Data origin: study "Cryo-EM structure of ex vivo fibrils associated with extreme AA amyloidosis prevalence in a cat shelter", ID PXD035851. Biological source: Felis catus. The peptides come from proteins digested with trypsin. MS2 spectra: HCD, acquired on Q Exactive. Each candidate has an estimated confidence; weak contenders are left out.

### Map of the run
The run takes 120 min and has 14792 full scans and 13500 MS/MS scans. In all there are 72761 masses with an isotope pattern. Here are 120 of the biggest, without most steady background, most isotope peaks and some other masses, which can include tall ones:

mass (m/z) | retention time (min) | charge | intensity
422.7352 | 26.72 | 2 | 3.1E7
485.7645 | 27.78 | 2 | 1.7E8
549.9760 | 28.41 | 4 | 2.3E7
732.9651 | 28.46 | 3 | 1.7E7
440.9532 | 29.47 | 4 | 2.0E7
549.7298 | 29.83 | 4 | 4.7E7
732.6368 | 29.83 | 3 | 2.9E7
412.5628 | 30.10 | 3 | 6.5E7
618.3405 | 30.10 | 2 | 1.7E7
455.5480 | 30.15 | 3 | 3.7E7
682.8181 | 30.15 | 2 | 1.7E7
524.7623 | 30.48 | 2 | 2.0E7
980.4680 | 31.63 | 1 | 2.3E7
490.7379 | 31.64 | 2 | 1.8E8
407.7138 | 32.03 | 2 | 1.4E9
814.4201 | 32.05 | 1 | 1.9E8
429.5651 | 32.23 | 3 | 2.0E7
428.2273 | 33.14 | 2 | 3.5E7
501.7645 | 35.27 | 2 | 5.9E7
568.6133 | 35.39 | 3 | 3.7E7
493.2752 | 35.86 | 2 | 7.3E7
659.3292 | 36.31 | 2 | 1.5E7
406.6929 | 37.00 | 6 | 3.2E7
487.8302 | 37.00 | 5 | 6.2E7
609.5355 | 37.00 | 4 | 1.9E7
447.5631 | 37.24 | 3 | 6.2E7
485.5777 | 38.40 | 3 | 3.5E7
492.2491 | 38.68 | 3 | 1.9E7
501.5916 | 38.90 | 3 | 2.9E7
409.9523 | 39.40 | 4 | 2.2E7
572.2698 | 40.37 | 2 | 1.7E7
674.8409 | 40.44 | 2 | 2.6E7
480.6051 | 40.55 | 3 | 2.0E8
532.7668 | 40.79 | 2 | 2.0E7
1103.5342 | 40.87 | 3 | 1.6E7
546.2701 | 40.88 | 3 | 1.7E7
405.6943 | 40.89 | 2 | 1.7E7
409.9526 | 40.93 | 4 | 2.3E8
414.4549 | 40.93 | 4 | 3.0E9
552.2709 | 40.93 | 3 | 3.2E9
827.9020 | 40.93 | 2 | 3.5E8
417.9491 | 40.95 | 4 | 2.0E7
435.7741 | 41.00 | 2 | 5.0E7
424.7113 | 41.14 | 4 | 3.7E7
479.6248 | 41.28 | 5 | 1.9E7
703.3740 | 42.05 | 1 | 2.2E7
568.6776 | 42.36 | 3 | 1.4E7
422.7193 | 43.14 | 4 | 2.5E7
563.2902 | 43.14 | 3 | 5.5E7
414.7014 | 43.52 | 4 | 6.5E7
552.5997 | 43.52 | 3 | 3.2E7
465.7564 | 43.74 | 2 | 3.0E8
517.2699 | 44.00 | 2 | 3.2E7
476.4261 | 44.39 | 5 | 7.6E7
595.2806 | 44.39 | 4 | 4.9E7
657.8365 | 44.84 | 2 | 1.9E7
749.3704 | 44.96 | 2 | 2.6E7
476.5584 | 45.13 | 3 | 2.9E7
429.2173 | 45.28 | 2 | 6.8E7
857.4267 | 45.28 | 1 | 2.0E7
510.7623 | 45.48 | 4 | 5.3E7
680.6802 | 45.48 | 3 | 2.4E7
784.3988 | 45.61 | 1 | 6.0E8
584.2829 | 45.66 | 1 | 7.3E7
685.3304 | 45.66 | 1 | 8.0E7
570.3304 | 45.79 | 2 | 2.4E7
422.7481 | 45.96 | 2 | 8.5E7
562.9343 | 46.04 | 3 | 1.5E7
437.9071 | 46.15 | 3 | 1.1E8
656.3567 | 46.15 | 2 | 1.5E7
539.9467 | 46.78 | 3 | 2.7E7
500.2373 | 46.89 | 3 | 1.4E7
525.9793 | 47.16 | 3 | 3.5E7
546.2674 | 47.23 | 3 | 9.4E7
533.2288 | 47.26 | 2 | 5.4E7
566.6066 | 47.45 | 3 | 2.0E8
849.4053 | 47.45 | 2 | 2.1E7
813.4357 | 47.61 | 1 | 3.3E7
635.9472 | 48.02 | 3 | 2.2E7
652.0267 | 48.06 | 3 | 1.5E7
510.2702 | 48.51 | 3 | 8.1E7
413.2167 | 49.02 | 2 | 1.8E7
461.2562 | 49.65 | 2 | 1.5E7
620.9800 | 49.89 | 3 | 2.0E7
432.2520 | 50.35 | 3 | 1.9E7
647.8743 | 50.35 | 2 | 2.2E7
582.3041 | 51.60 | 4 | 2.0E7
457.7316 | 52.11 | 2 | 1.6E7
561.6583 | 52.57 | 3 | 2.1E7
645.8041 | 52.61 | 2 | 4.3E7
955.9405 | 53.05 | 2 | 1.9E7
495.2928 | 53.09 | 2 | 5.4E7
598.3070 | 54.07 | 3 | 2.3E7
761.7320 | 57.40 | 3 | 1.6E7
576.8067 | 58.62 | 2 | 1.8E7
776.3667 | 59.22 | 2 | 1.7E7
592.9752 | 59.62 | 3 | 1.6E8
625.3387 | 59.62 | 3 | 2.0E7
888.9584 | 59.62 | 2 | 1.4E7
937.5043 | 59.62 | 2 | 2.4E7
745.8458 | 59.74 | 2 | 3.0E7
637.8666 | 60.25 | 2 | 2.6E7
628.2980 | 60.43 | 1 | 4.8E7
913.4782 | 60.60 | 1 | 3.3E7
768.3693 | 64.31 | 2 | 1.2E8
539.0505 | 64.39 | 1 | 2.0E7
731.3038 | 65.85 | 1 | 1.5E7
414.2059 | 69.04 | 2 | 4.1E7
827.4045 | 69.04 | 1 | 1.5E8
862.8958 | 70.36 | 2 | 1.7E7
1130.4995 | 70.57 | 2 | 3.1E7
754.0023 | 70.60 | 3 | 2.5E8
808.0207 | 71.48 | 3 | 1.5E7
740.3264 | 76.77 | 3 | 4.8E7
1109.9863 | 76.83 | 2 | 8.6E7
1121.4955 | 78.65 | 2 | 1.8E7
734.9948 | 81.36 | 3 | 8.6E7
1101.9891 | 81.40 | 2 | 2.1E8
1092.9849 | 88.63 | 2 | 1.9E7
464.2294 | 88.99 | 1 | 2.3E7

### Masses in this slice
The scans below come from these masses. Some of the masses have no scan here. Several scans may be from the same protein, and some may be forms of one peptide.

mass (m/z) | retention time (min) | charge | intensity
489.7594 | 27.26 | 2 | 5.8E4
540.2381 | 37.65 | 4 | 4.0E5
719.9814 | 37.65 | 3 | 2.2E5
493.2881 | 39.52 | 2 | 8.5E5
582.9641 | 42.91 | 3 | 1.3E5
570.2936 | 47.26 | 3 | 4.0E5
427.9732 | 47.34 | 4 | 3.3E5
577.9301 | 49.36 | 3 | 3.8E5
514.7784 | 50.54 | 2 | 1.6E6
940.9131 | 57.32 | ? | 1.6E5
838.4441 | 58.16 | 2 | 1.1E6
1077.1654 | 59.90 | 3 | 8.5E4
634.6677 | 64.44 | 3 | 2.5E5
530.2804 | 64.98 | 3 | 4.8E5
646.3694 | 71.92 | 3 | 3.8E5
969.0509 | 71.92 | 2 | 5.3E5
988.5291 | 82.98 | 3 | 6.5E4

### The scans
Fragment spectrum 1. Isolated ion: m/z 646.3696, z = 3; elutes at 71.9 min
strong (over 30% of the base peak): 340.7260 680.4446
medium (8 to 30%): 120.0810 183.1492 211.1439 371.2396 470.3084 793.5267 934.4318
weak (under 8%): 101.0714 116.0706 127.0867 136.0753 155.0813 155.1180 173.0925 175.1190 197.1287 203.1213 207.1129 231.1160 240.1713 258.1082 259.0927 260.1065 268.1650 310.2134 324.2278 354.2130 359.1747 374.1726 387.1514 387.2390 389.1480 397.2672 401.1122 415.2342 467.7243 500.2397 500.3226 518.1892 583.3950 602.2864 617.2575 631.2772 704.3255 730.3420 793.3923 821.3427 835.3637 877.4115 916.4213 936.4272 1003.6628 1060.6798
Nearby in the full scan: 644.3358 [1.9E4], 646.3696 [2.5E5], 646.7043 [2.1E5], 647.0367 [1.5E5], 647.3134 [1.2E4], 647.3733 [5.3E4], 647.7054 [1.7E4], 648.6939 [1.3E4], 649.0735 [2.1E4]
Proposed sequence: VMQEEIFGPILPIVPVR
How sure: 0.99
Assigned peaks: 175.1190 is y1; 371.2396 is y3; 470.3084 is y4; 583.3950 is y5; 680.4446 is y6; 340.7260 is y6 2+; 793.5267 is y7; 397.2672 is y7 2+; 1003.6628 is y9; 1060.6798 is y10; 231.1160 is b2; 359.1747 is b3; 617.2575 is b5; 730.3420 is b6; 877.4115 is b7; 934.4318 is b8; 354.2130 is y3-NH3; 916.4213 is b8-H2O; 203.1213 is a2; 127.0867 is int(GP-CO); 155.0813 is int(GP); 183.1492 is int(PI-CO); 197.1287 is int(VP); 211.1439 is int(PI); 258.1082 is int(QE); 259.0927 is int(EE); 260.1065 is int(MQ); 268.1650 is int(GPI); 310.2134 is int(PIV); 324.2278 is int(PIL); 387.1514 is int(QEE); 389.1480 is int(MQE); 415.2342 is int(IFGP); 518.1892 is int(MQEE); 101.0714 is immonium Q; 120.0810 is immonium F

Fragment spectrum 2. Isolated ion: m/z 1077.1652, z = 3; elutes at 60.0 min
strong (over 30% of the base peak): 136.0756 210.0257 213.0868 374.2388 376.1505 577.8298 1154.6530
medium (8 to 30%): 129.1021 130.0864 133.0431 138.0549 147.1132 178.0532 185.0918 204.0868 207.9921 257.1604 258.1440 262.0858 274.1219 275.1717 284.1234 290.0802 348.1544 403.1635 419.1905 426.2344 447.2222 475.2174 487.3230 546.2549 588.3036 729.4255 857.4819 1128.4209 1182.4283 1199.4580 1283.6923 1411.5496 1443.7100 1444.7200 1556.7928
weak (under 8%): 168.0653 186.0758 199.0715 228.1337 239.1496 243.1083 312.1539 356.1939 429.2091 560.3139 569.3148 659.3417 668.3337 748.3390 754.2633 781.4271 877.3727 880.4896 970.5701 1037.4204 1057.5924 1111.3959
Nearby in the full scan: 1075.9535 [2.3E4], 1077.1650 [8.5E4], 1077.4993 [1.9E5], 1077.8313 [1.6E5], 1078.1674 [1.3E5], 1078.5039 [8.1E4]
Proposed sequence: YMNC[+57.0215]GQTC[+57.0215]IAPDYVLC[+57.0215]EPSLQNQIVQK
How sure: 0.99
Assigned peaks: 147.1132 is y1; 275.1717 is y2; 374.2388 is y3; 487.3230 is y4; 729.4255 is y6; 857.4819 is y7; 970.5701 is y8; 1057.5924 is y9; 1154.6530 is y10; 577.8298 is y10 2+; 1283.6923 is y11; 1443.7100 is y12; 1556.7928 is y13; 754.2633 is b6; 1128.4209 is b9; 1199.4580 is b10; 1411.5496 is b12; 129.1021 is y1-H2O; 130.0864 is y1-NH3; 257.1604 is y2-H2O; 258.1440 is y2-NH3; 569.3148 is y10-NH3 2+; 1111.3959 is b9-NH3; 1182.4283 is b10-NH3; 185.0918 is int(PS); 213.0868 is int(PD); 228.1337 is int(VQ); 243.1083 is int(QN); 262.0858 is int(TC[+57.0215]); 274.1219 is int(C[+57.0215]I); 284.1234 is int(APD); 290.0802 is int(C[+57.0215]E); 356.1939 is int(LQN); 376.1505 is int(PDY); 403.1635 is int(LC[+57.0215]E); 426.2344 is int(PSLQ); 475.2174 is int(PDYV); 588.3036 is int(PDYVL); 668.3337 is int(PSLQNQ); 133.0431 is immonium C(cam); 136.0756 is immonium Y; 1444.7200 is y12 iso1

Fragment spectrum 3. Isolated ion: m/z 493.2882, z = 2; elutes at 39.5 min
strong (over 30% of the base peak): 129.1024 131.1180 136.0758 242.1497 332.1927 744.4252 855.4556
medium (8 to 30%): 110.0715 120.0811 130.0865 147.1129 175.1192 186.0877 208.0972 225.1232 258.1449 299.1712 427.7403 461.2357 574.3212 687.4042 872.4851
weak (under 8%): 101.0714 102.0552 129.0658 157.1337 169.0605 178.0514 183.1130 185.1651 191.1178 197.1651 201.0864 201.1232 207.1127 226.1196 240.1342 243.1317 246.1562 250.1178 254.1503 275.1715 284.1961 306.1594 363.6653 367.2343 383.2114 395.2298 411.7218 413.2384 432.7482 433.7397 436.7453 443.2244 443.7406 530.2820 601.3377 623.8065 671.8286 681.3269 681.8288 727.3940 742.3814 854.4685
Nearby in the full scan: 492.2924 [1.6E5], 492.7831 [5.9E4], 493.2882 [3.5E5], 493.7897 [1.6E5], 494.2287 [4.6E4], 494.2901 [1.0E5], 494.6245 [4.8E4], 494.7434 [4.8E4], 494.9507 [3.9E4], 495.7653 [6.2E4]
Proposed sequence: IQGLLEGQK
How sure: 0.99
Assigned peaks: 147.1129 is y1; 275.1715 is y2; 332.1927 is y3; 461.2357 is y4; 574.3212 is y5; 687.4042 is y6; 744.4252 is y7; 872.4851 is y8; 436.7453 is y8 2+; 242.1497 is b2; 299.1712 is b3; 129.1024 is y1-H2O; 130.0865 is y1-NH3; 258.1449 is y2-NH3; 443.2244 is y4-H2O; 727.3940 is y7-NH3; 854.4685 is y8-H2O; 855.4556 is y8-NH3; 427.7403 is y8-H2O 2+; 225.1232 is b2-NH3; 395.2298 is b4-NH3; 186.0877 is int(QG); 243.1317 is int(LE); 284.1961 is int(GLL); 413.2384 is int(GLLE); 101.0714 is immonium Q; 102.0552 is immonium E

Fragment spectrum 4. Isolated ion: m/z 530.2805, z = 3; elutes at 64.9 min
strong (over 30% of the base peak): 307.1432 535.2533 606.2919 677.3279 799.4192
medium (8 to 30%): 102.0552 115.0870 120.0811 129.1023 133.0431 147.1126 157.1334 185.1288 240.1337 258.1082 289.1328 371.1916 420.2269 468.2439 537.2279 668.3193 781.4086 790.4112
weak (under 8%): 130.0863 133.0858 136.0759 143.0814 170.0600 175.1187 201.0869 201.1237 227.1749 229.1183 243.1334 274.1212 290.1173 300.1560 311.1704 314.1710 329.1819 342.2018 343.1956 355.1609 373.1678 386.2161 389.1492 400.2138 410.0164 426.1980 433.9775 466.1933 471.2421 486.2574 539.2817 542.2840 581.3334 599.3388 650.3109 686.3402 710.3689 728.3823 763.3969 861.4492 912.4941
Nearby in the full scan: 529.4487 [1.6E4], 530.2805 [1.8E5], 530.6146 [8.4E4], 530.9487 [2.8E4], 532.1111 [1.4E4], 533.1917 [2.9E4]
Proposed sequence: EKDILEAIAADLC[+57.0215]K
How sure: 0.99
Assigned peaks: 147.1126 is y1; 307.1432 is y2; 420.2269 is y3; 535.2533 is y4; 606.2919 is y5; 677.3279 is y6; 790.4112 is y7; 861.4492 is y8; 373.1678 is b3; 486.2574 is b4; 599.3388 is b5; 728.3823 is b6; 799.4192 is b7; 400.2138 is b7 2+; 912.4941 is b8; 129.1023 is y1-H2O; 130.0863 is y1-NH3; 289.1328 is y2-H2O; 290.1173 is y2-NH3; 240.1337 is b2-H2O; 355.1609 is b3-H2O; 468.2439 is b4-H2O; 581.3334 is b5-H2O; 710.3689 is b6-H2O; 781.4086 is b7-H2O; 102.0552 is a1; 115.0870 is int(AA-CO); 143.0814 is int(AA); 157.1334 is int(AI-CO); 185.1288 is int(AI); 201.0869 is int(EA); 201.1237 is int(DI-CO); 227.1749 is int(IL); 229.1183 is int(DI); 243.1334 is int(LE); 258.1082 is int(AAD); 274.1212 is int(LC[+57.0215]); 300.1560 is int(ADL); 314.1710 is int(LEA); 342.2018 is int(DIL); 371.1916 is int(IAAD); 389.1492 is int(DLC[+57.0215]); 471.2421 is int(DILE); 133.0431 is immonium C(cam)

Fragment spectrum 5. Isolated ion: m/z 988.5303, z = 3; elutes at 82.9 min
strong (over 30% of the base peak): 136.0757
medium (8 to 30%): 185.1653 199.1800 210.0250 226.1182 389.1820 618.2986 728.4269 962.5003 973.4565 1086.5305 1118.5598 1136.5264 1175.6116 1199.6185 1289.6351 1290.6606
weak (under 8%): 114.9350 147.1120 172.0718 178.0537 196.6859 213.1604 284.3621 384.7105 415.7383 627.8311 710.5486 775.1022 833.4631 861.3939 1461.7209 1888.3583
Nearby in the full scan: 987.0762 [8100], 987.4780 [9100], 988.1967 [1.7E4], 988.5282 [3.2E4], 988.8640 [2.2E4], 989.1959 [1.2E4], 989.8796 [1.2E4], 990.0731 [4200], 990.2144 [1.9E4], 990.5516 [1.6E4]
Proposed sequence: LLPQYLDQDLYVVINGGVEETTELLK with an M+1 precursor
How sure: 0.90
Assigned peaks: 147.1120 is y1; 833.4631 is y7; 962.5003 is y8; 1175.6116 is y11; 1289.6351 is y12; 728.4269 is b6; 1086.5305 is b9; 1199.6185 is b10; 199.1800 is a2; 172.0718 is int(NG); 185.1653 is int(VI-CO); 213.1604 is int(VI); 226.1182 is int(PQ); 389.1820 is int(PQY); 136.0757 is immonium Y

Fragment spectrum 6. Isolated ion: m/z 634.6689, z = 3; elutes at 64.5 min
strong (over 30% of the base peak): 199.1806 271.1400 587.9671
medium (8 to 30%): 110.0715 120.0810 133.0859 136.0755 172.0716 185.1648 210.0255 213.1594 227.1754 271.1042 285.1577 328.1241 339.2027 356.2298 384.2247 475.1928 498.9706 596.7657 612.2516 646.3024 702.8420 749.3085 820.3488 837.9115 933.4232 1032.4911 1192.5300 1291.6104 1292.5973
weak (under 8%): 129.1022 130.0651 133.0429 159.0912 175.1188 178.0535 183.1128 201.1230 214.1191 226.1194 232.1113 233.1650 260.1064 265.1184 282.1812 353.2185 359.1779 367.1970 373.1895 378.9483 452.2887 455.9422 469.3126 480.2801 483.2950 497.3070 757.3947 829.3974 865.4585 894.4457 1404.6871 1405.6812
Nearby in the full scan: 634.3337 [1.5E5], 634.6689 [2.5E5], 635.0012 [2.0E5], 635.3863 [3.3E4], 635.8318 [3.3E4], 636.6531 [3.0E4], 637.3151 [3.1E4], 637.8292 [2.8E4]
Proposed sequence: not identified

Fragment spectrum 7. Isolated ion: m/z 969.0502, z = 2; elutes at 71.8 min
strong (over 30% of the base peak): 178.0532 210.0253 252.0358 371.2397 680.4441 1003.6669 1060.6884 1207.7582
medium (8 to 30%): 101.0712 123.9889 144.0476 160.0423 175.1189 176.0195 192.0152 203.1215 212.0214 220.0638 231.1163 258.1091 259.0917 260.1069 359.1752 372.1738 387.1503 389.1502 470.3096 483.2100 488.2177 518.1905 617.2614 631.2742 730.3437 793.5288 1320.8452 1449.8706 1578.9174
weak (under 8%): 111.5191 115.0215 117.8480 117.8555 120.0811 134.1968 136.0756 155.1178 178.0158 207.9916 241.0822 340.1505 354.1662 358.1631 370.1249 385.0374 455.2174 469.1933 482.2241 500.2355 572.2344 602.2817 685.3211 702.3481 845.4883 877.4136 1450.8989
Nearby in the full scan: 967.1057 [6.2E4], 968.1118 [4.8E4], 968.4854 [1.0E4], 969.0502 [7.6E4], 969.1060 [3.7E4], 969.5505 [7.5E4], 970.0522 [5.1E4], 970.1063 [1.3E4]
The same neutral mass as scan 1, at another charge and at about the same time. The peaks in common include scan 1's b7, y1, y3, y4, y6, y7, y9 and y10.
Proposed sequence: VMQEEIFGPILPIVPVR
How sure: 0.99
Assigned peaks: 175.1189 is y1; 371.2397 is y3; 470.3096 is y4; 680.4441 is y6; 793.5288 is y7; 1003.6669 is y9; 1060.6884 is y10; 1207.7582 is y11; 1320.8452 is y12; 1449.8706 is y13; 1578.9174 is y14; 231.1163 is b2; 359.1752 is b3; 488.2177 is b4; 617.2614 is b5; 730.3437 is b6; 877.4136 is b7; 845.4883 is y15-NH3 2+; 203.1215 is a2; 702.3481 is a6; 241.0822 is int(EE-H2O); 258.1091 is int(QE); 259.0917 is int(EE); 260.1069 is int(MQ); 354.1662 is int(EEI-H2O); 372.1738 is int(EEI); 387.1503 is int(QEE); 389.1502 is int(MQE); 500.2355 is int(QEEI); 518.1905 is int(MQEE); 101.0712 is immonium Q; 120.0811 is immonium F

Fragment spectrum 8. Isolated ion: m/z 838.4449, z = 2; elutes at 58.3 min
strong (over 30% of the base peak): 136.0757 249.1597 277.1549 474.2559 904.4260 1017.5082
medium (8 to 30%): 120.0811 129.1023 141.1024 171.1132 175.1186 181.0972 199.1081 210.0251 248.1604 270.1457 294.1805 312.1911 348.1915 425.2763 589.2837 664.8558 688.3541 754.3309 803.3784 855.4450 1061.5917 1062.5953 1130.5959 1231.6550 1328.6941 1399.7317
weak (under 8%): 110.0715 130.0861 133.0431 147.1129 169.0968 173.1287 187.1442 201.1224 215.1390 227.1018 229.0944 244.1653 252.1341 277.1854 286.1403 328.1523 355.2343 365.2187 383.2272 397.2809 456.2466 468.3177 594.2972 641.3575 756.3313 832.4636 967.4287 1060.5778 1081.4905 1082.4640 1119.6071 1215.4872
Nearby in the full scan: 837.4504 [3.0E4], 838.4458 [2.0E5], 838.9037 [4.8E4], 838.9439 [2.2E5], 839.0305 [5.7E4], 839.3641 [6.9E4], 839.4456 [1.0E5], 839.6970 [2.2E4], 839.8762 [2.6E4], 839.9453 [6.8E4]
Proposed sequence: YIAPTILTDVDPETK
How sure: 0.99
Assigned peaks: 147.1129 is y1; 248.1604 is y2; 474.2559 is y4; 589.2837 is y5; 688.3541 is y6; 803.3784 is y7; 904.4260 is y8; 1017.5082 is y9; 1130.5959 is y10; 1328.6941 is y12; 664.8558 is y12 2+; 1399.7317 is y13; 277.1549 is b2; 348.1915 is b3; 129.1023 is y1-H2O; 130.0861 is y1-NH3; 456.2466 is y4-H2O; 249.1597 is a2; 141.1024 is int(AP-CO); 169.0968 is int(AP); 171.1132 is int(PT-CO); 181.0972 is int(PT-H2O); 187.1442 is int(TI-CO); 199.1081 is int(PT); 215.1390 is int(TI); 227.1018 is int(PE); 252.1341 is int(APT-H2O); 270.1457 is int(APT); 294.1805 is int(PTI-H2O); 312.1911 is int(PTI); 328.1523 is int(PET); 383.2272 is int(IAPT); 425.2763 is int(PTIL); 136.0757 is immonium Y

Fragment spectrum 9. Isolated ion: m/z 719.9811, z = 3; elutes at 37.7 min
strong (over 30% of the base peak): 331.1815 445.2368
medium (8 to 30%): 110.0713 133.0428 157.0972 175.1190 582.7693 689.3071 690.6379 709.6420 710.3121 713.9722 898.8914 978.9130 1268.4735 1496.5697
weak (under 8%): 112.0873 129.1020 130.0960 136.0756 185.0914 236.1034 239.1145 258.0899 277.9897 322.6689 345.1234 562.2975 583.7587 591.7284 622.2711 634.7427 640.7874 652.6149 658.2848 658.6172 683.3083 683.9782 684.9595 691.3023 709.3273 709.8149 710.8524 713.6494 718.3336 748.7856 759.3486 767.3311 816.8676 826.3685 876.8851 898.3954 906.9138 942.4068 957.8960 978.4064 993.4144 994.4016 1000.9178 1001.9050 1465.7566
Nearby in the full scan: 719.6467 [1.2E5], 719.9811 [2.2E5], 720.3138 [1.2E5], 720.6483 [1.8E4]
Proposed sequence: SPC[+57.0215]YVDRDC[+57.0215]DLDVAC[+57.0215]RR with an M+1 precursor
How sure: 0.99
Assigned peaks: 175.1190 is y1; 562.2975 is y4; 331.1815 is y5 2+; 445.2368 is y7 2+; 582.7693 is y9 2+; 718.3336 is y11 2+; 906.9138 is y14 2+; 658.2848 is y15 3+; 690.6379 is y16 3+; 185.0914 is b2; 345.1234 is b3; 993.4144 is b8; 1268.4735 is b10; 634.7427 is b10 2+; 1496.5697 is b12; 748.7856 is b12 2+; 322.6689 is y5-NH3 2+; 759.3486 is y6-NH3; 709.3273 is y11-H2O 2+; 709.8149 is y11-NH3 2+; 767.3311 is y12-NH3 2+; 816.8676 is y13-NH3 2+; 898.3954 is y14-NH3 2+; 978.4064 is y15-NH3 2+; 157.0972 is a2; 713.6494 is precursor-H2O 3+; 713.9722 is precursor-NH3 3+; 258.0899 is int(PC[+57.0215]); 112.0873 is immonium R-NH3; 133.0428 is immonium C(cam); 136.0756 is immonium Y; 658.6172 is y15 3+ iso1; 710.3121 is y11-NH3 2+ iso1; 898.8914 is y14-NH3 2+ iso1; 978.9130 is y15-NH3 2+ iso1

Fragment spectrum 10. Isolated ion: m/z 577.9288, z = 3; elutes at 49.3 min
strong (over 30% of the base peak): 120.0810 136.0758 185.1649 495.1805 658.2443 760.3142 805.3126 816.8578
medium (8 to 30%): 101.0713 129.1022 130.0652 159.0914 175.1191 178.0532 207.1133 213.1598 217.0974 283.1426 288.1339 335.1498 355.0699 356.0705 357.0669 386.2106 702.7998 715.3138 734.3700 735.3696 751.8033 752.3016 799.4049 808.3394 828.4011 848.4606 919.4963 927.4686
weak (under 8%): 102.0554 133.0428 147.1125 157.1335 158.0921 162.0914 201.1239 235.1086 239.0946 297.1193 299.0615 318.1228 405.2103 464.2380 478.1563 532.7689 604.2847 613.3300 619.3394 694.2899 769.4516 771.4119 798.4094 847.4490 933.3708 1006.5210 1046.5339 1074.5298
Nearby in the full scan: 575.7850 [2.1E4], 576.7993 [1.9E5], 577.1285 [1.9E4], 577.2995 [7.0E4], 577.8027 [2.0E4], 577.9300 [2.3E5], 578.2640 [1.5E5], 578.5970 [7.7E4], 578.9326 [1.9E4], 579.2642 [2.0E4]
Proposed sequence: VLDREWQFYC[+57.0215]C[+57.0215]R
How sure: 0.99
Assigned peaks: 175.1191 is y1; 335.1498 is y2; 495.1805 is y3; 658.2443 is y4; 805.3126 is y5; 933.3708 is y6; 702.7998 is y9 2+; 760.3142 is y10 2+; 816.8578 is y11 2+; 213.1598 is b2; 613.3300 is b5; 799.4049 is b6; 927.4686 is b7; 464.2380 is b7 2+; 1074.5298 is b8; 158.0921 is y1-NH3; 318.1228 is y2-NH3; 478.1563 is y3-NH3; 694.2899 is y9-NH3 2+; 751.8033 is y10-NH3 2+; 808.3394 is y11-NH3 2+; 185.1649 is a2; 771.4119 is a6; 101.0713 is immonium Q; 102.0554 is immonium E; 120.0810 is immonium F; 133.0428 is immonium C(cam); 136.0758 is immonium Y; 159.0914 is immonium W; 752.3016 is y10-NH3 2+ iso1

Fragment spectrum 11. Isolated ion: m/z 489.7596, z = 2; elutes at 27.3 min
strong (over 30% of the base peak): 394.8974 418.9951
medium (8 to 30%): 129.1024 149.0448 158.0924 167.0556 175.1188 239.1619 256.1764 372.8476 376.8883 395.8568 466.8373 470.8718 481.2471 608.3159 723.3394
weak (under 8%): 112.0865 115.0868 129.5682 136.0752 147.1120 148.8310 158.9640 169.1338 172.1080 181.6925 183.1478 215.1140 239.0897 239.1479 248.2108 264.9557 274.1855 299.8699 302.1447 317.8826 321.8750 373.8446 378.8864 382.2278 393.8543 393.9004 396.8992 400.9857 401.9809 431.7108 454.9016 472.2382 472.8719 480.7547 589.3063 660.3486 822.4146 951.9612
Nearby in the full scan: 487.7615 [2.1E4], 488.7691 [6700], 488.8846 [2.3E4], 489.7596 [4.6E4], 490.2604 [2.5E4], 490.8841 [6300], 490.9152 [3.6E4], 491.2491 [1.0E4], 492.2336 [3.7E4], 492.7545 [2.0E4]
Proposed sequence: VRDAFASGR
How sure: 0.90
Assigned peaks: 175.1188 is y1; 608.3159 is y6; 723.3394 is y7; 256.1764 is b2; 589.3063 is b5; 660.3486 is b6; 158.0924 is y1-NH3; 215.1140 is y2-NH3; 302.1447 is y3-NH3; 431.7108 is y8-NH3 2+; 239.1479 is b2-NH3; 480.7547 is precursor-H2O 2+; 481.2471 is precursor-NH3 2+; 112.0865 is immonium R-NH3

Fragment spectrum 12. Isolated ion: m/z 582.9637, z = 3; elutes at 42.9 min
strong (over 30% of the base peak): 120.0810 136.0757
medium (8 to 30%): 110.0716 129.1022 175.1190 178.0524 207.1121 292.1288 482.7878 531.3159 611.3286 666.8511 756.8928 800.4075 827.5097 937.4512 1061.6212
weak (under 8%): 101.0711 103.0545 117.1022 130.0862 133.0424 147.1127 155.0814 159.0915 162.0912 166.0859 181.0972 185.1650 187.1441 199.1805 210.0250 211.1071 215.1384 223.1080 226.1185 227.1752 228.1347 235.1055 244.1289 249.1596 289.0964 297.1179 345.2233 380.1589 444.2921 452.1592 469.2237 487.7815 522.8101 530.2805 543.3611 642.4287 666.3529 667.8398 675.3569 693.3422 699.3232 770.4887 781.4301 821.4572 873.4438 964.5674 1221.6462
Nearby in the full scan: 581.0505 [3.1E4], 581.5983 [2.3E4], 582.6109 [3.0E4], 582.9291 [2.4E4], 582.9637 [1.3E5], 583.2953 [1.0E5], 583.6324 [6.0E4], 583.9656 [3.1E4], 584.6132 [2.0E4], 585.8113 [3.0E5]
Proposed sequence: FSYQC[+57.0215]PHGQVVVAVR
How sure: 0.99
Assigned peaks: 175.1190 is y1; 345.2233 is y3; 444.2921 is y4; 543.3611 is y5; 642.4287 is y6; 770.4887 is y7; 827.5097 is y8; 964.5674 is y9; 482.7878 is y9 2+; 1061.6212 is y10; 531.3159 is y10 2+; 1221.6462 is y11; 611.3286 is y11 2+; 675.3569 is y12 2+; 756.8928 is y13 2+; 800.4075 is y14 2+; 235.1055 is b2; 666.8511 is y12-NH3 2+; 380.1589 is b3-H2O; 207.1121 is a2; 228.1347 is int(QV); 289.0964 is int(QC[+57.0215]); 292.1288 is int(YQ); 452.1592 is int(YQC[+57.0215]); 101.0711 is immonium Q; 110.0716 is immonium H; 120.0810 is immonium F; 133.0424 is immonium C(cam); 136.0757 is immonium Y

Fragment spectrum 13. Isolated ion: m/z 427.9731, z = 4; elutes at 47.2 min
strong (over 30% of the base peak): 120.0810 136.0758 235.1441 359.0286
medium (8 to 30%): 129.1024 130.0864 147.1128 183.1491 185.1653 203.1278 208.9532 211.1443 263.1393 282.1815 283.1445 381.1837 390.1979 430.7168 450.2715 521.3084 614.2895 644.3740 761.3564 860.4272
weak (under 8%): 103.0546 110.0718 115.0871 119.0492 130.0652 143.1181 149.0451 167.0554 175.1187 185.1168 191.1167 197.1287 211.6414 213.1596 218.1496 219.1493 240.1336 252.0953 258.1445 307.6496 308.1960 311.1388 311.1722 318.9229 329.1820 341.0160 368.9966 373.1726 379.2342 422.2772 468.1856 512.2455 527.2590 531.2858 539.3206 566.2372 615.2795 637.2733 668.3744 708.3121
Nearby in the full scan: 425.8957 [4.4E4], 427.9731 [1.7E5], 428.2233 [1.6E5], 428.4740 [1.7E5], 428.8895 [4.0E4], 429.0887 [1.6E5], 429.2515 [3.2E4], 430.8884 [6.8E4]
Proposed sequence: EKPLAFYVFSHNEK
How sure: 0.99
Assigned peaks: 147.1128 is y1; 390.1979 is y3; 527.2590 is y4; 614.2895 is y5; 307.6496 is y5 2+; 761.3564 is y6; 381.1837 is y6 2+; 860.4272 is y7; 430.7168 is y7 2+; 512.2455 is y8 2+; 258.1445 is b2; 539.3206 is b5; 129.1024 is y1-H2O; 130.0864 is y1-NH3; 373.1726 is y3-NH3; 240.1336 is b2-H2O; 450.2715 is b4-H2O; 521.3084 is b5-H2O; 668.3744 is b6-H2O; 183.1491 is int(PL-CO); 211.1443 is int(PL); 235.1441 is int(YV-CO); 263.1393 is int(YV); 282.1815 is int(PLA); 283.1445 is int(FY-CO); 311.1388 is int(FY); 468.1856 is int(SHNE); 110.0718 is immonium H; 120.0810 is immonium F; 136.0758 is immonium Y

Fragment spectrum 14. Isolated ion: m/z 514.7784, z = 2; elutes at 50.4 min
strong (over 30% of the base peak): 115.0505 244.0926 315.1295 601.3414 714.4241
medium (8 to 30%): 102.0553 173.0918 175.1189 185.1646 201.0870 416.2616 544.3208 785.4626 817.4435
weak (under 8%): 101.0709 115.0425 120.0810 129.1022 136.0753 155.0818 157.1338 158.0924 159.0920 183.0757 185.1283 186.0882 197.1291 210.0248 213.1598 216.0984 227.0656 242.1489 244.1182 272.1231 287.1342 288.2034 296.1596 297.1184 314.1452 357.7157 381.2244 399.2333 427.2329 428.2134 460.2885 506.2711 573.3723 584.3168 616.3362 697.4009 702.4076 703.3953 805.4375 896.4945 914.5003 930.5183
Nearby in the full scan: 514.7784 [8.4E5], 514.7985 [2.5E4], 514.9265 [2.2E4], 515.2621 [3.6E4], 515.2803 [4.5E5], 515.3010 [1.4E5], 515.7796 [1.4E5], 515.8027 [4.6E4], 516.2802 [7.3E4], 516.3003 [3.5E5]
Proposed sequence: QDALGAQGLR
How sure: 0.75
Assigned peaks: 175.1189 is y1; 288.2034 is y2; 544.3208 is y5; 601.3414 is y6; 714.4241 is y7; 357.7157 is y7 2+; 785.4626 is y8; 244.0926 is b2; 315.1295 is b3; 428.2134 is b4; 158.0924 is y1-NH3; 584.3168 is y6-NH3; 697.4009 is y7-NH3; 227.0656 is b2-NH3; 297.1184 is b3-H2O; 101.0709 is a1; 216.0984 is a2; 287.1342 is a3; 157.1338 is int(AL-CO); 185.1283 is int(AL); 186.0882 is int(QG); 242.1489 is int(ALG); 314.1452 is int(GAQG)

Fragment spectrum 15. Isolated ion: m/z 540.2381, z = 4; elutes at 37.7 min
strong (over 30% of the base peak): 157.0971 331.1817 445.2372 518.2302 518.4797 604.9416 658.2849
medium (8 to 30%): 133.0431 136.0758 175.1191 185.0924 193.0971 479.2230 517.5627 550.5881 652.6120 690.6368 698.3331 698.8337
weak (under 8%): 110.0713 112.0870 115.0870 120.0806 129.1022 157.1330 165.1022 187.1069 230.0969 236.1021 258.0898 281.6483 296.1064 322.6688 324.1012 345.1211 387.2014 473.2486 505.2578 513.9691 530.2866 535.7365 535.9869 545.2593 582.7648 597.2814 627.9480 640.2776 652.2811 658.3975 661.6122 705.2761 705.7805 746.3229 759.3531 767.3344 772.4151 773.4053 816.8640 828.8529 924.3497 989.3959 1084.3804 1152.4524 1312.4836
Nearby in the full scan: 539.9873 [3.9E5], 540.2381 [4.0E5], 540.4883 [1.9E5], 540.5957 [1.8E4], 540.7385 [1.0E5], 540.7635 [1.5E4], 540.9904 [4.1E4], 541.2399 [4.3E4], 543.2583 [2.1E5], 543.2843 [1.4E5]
Proposed sequence: SPC[+57.0215]YVDRDC[+57.0215]DLDVAC[+57.0215]RR with an M+1 precursor
How sure: 0.99
Assigned peaks: 175.1191 is y1; 281.6483 is y4 2+; 331.1817 is y5 2+; 445.2372 is y7 2+; 582.7648 is y9 2+; 640.2776 is y10 2+; 479.2230 is y11 3+; 517.5627 is y12 3+; 550.5881 is y13 3+; 604.9416 is y14 3+; 658.2849 is y15 3+; 690.6368 is y16 3+; 518.2302 is y16 4+; 185.0924 is b2; 345.1211 is b3; 661.6122 is b16 3+; 545.2593 is y4-NH3; 322.6688 is y5-NH3 2+; 759.3531 is y6-NH3; 767.3344 is y12-NH3 2+; 816.8640 is y13-NH3 2+; 157.0971 is a2; 230.0969 is int(PC[+57.0215]-CO); 258.0898 is int(PC[+57.0215]); 296.1064 is int(C[+57.0215]Y-CO); 324.1012 is int(C[+57.0215]Y); 112.0870 is immonium R-NH3; 133.0431 is immonium C(cam); 136.0758 is immonium Y; 518.4797 is y16 4+ iso1

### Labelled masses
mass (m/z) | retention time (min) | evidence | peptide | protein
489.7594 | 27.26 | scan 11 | VRDAFASGR | ALDH3A2
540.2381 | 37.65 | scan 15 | SPC[+57.0215]YVDRDC[+57.0215]DLDVAC[+57.0215]RR with an M+1 precursor | ALDH3A2
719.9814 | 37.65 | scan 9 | SPC[+57.0215]YVDRDC[+57.0215]DLDVAC[+57.0215]RR with an M+1 precursor | ALDH3A2
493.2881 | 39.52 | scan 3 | IQGLLEGQK | ALDH3A2
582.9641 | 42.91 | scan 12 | FSYQC[+57.0215]PHGQVVVAVR | DPT
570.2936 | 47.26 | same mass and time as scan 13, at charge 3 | EKPLAFYVFSHNEK | ALDH3A2
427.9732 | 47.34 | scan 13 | EKPLAFYVFSHNEK | ALDH3A2
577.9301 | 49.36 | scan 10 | VLDREWQFYC[+57.0215]C[+57.0215]R | DPT
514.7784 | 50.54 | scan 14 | QDALGAQGLR (uncertain) | -
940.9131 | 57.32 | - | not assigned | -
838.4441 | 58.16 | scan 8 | YIAPTILTDVDPETK | ALDH3A2
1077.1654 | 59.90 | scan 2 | YMNC[+57.0215]GQTC[+57.0215]IAPDYVLC[+57.0215]EPSLQNQIVQK | ALDH3A2
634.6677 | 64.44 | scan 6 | not assigned | -
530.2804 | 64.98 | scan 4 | EKDILEAIAADLC[+57.0215]K | ALDH3A2
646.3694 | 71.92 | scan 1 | VMQEEIFGPILPIVPVR | ALDH3A2
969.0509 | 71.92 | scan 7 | VMQEEIFGPILPIVPVR | ALDH3A2
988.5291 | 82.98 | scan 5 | LLPQYLDQDLYVVINGGVEETTELLK with an M+1 precursor | ALDH3A2

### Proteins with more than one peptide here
- Scans 1, 2, 3, 4, 5, 7, 8, 9, 11, 13 and 15: 9 peptides of Aldehyde dehydrogenase (ALDH3A2, A0ABI7XY13). These scans cover residues 8-16, 38-51, 150-175, 212-228, 234-260, 291-299, 312-343 and 356-369 of its 515 residues.
- Scans 10 and 12: 2 peptides of Dermatopontin (DPT, A0ABI7WI51). These scans cover residues 55-69 and 132-143 of its 210 residues.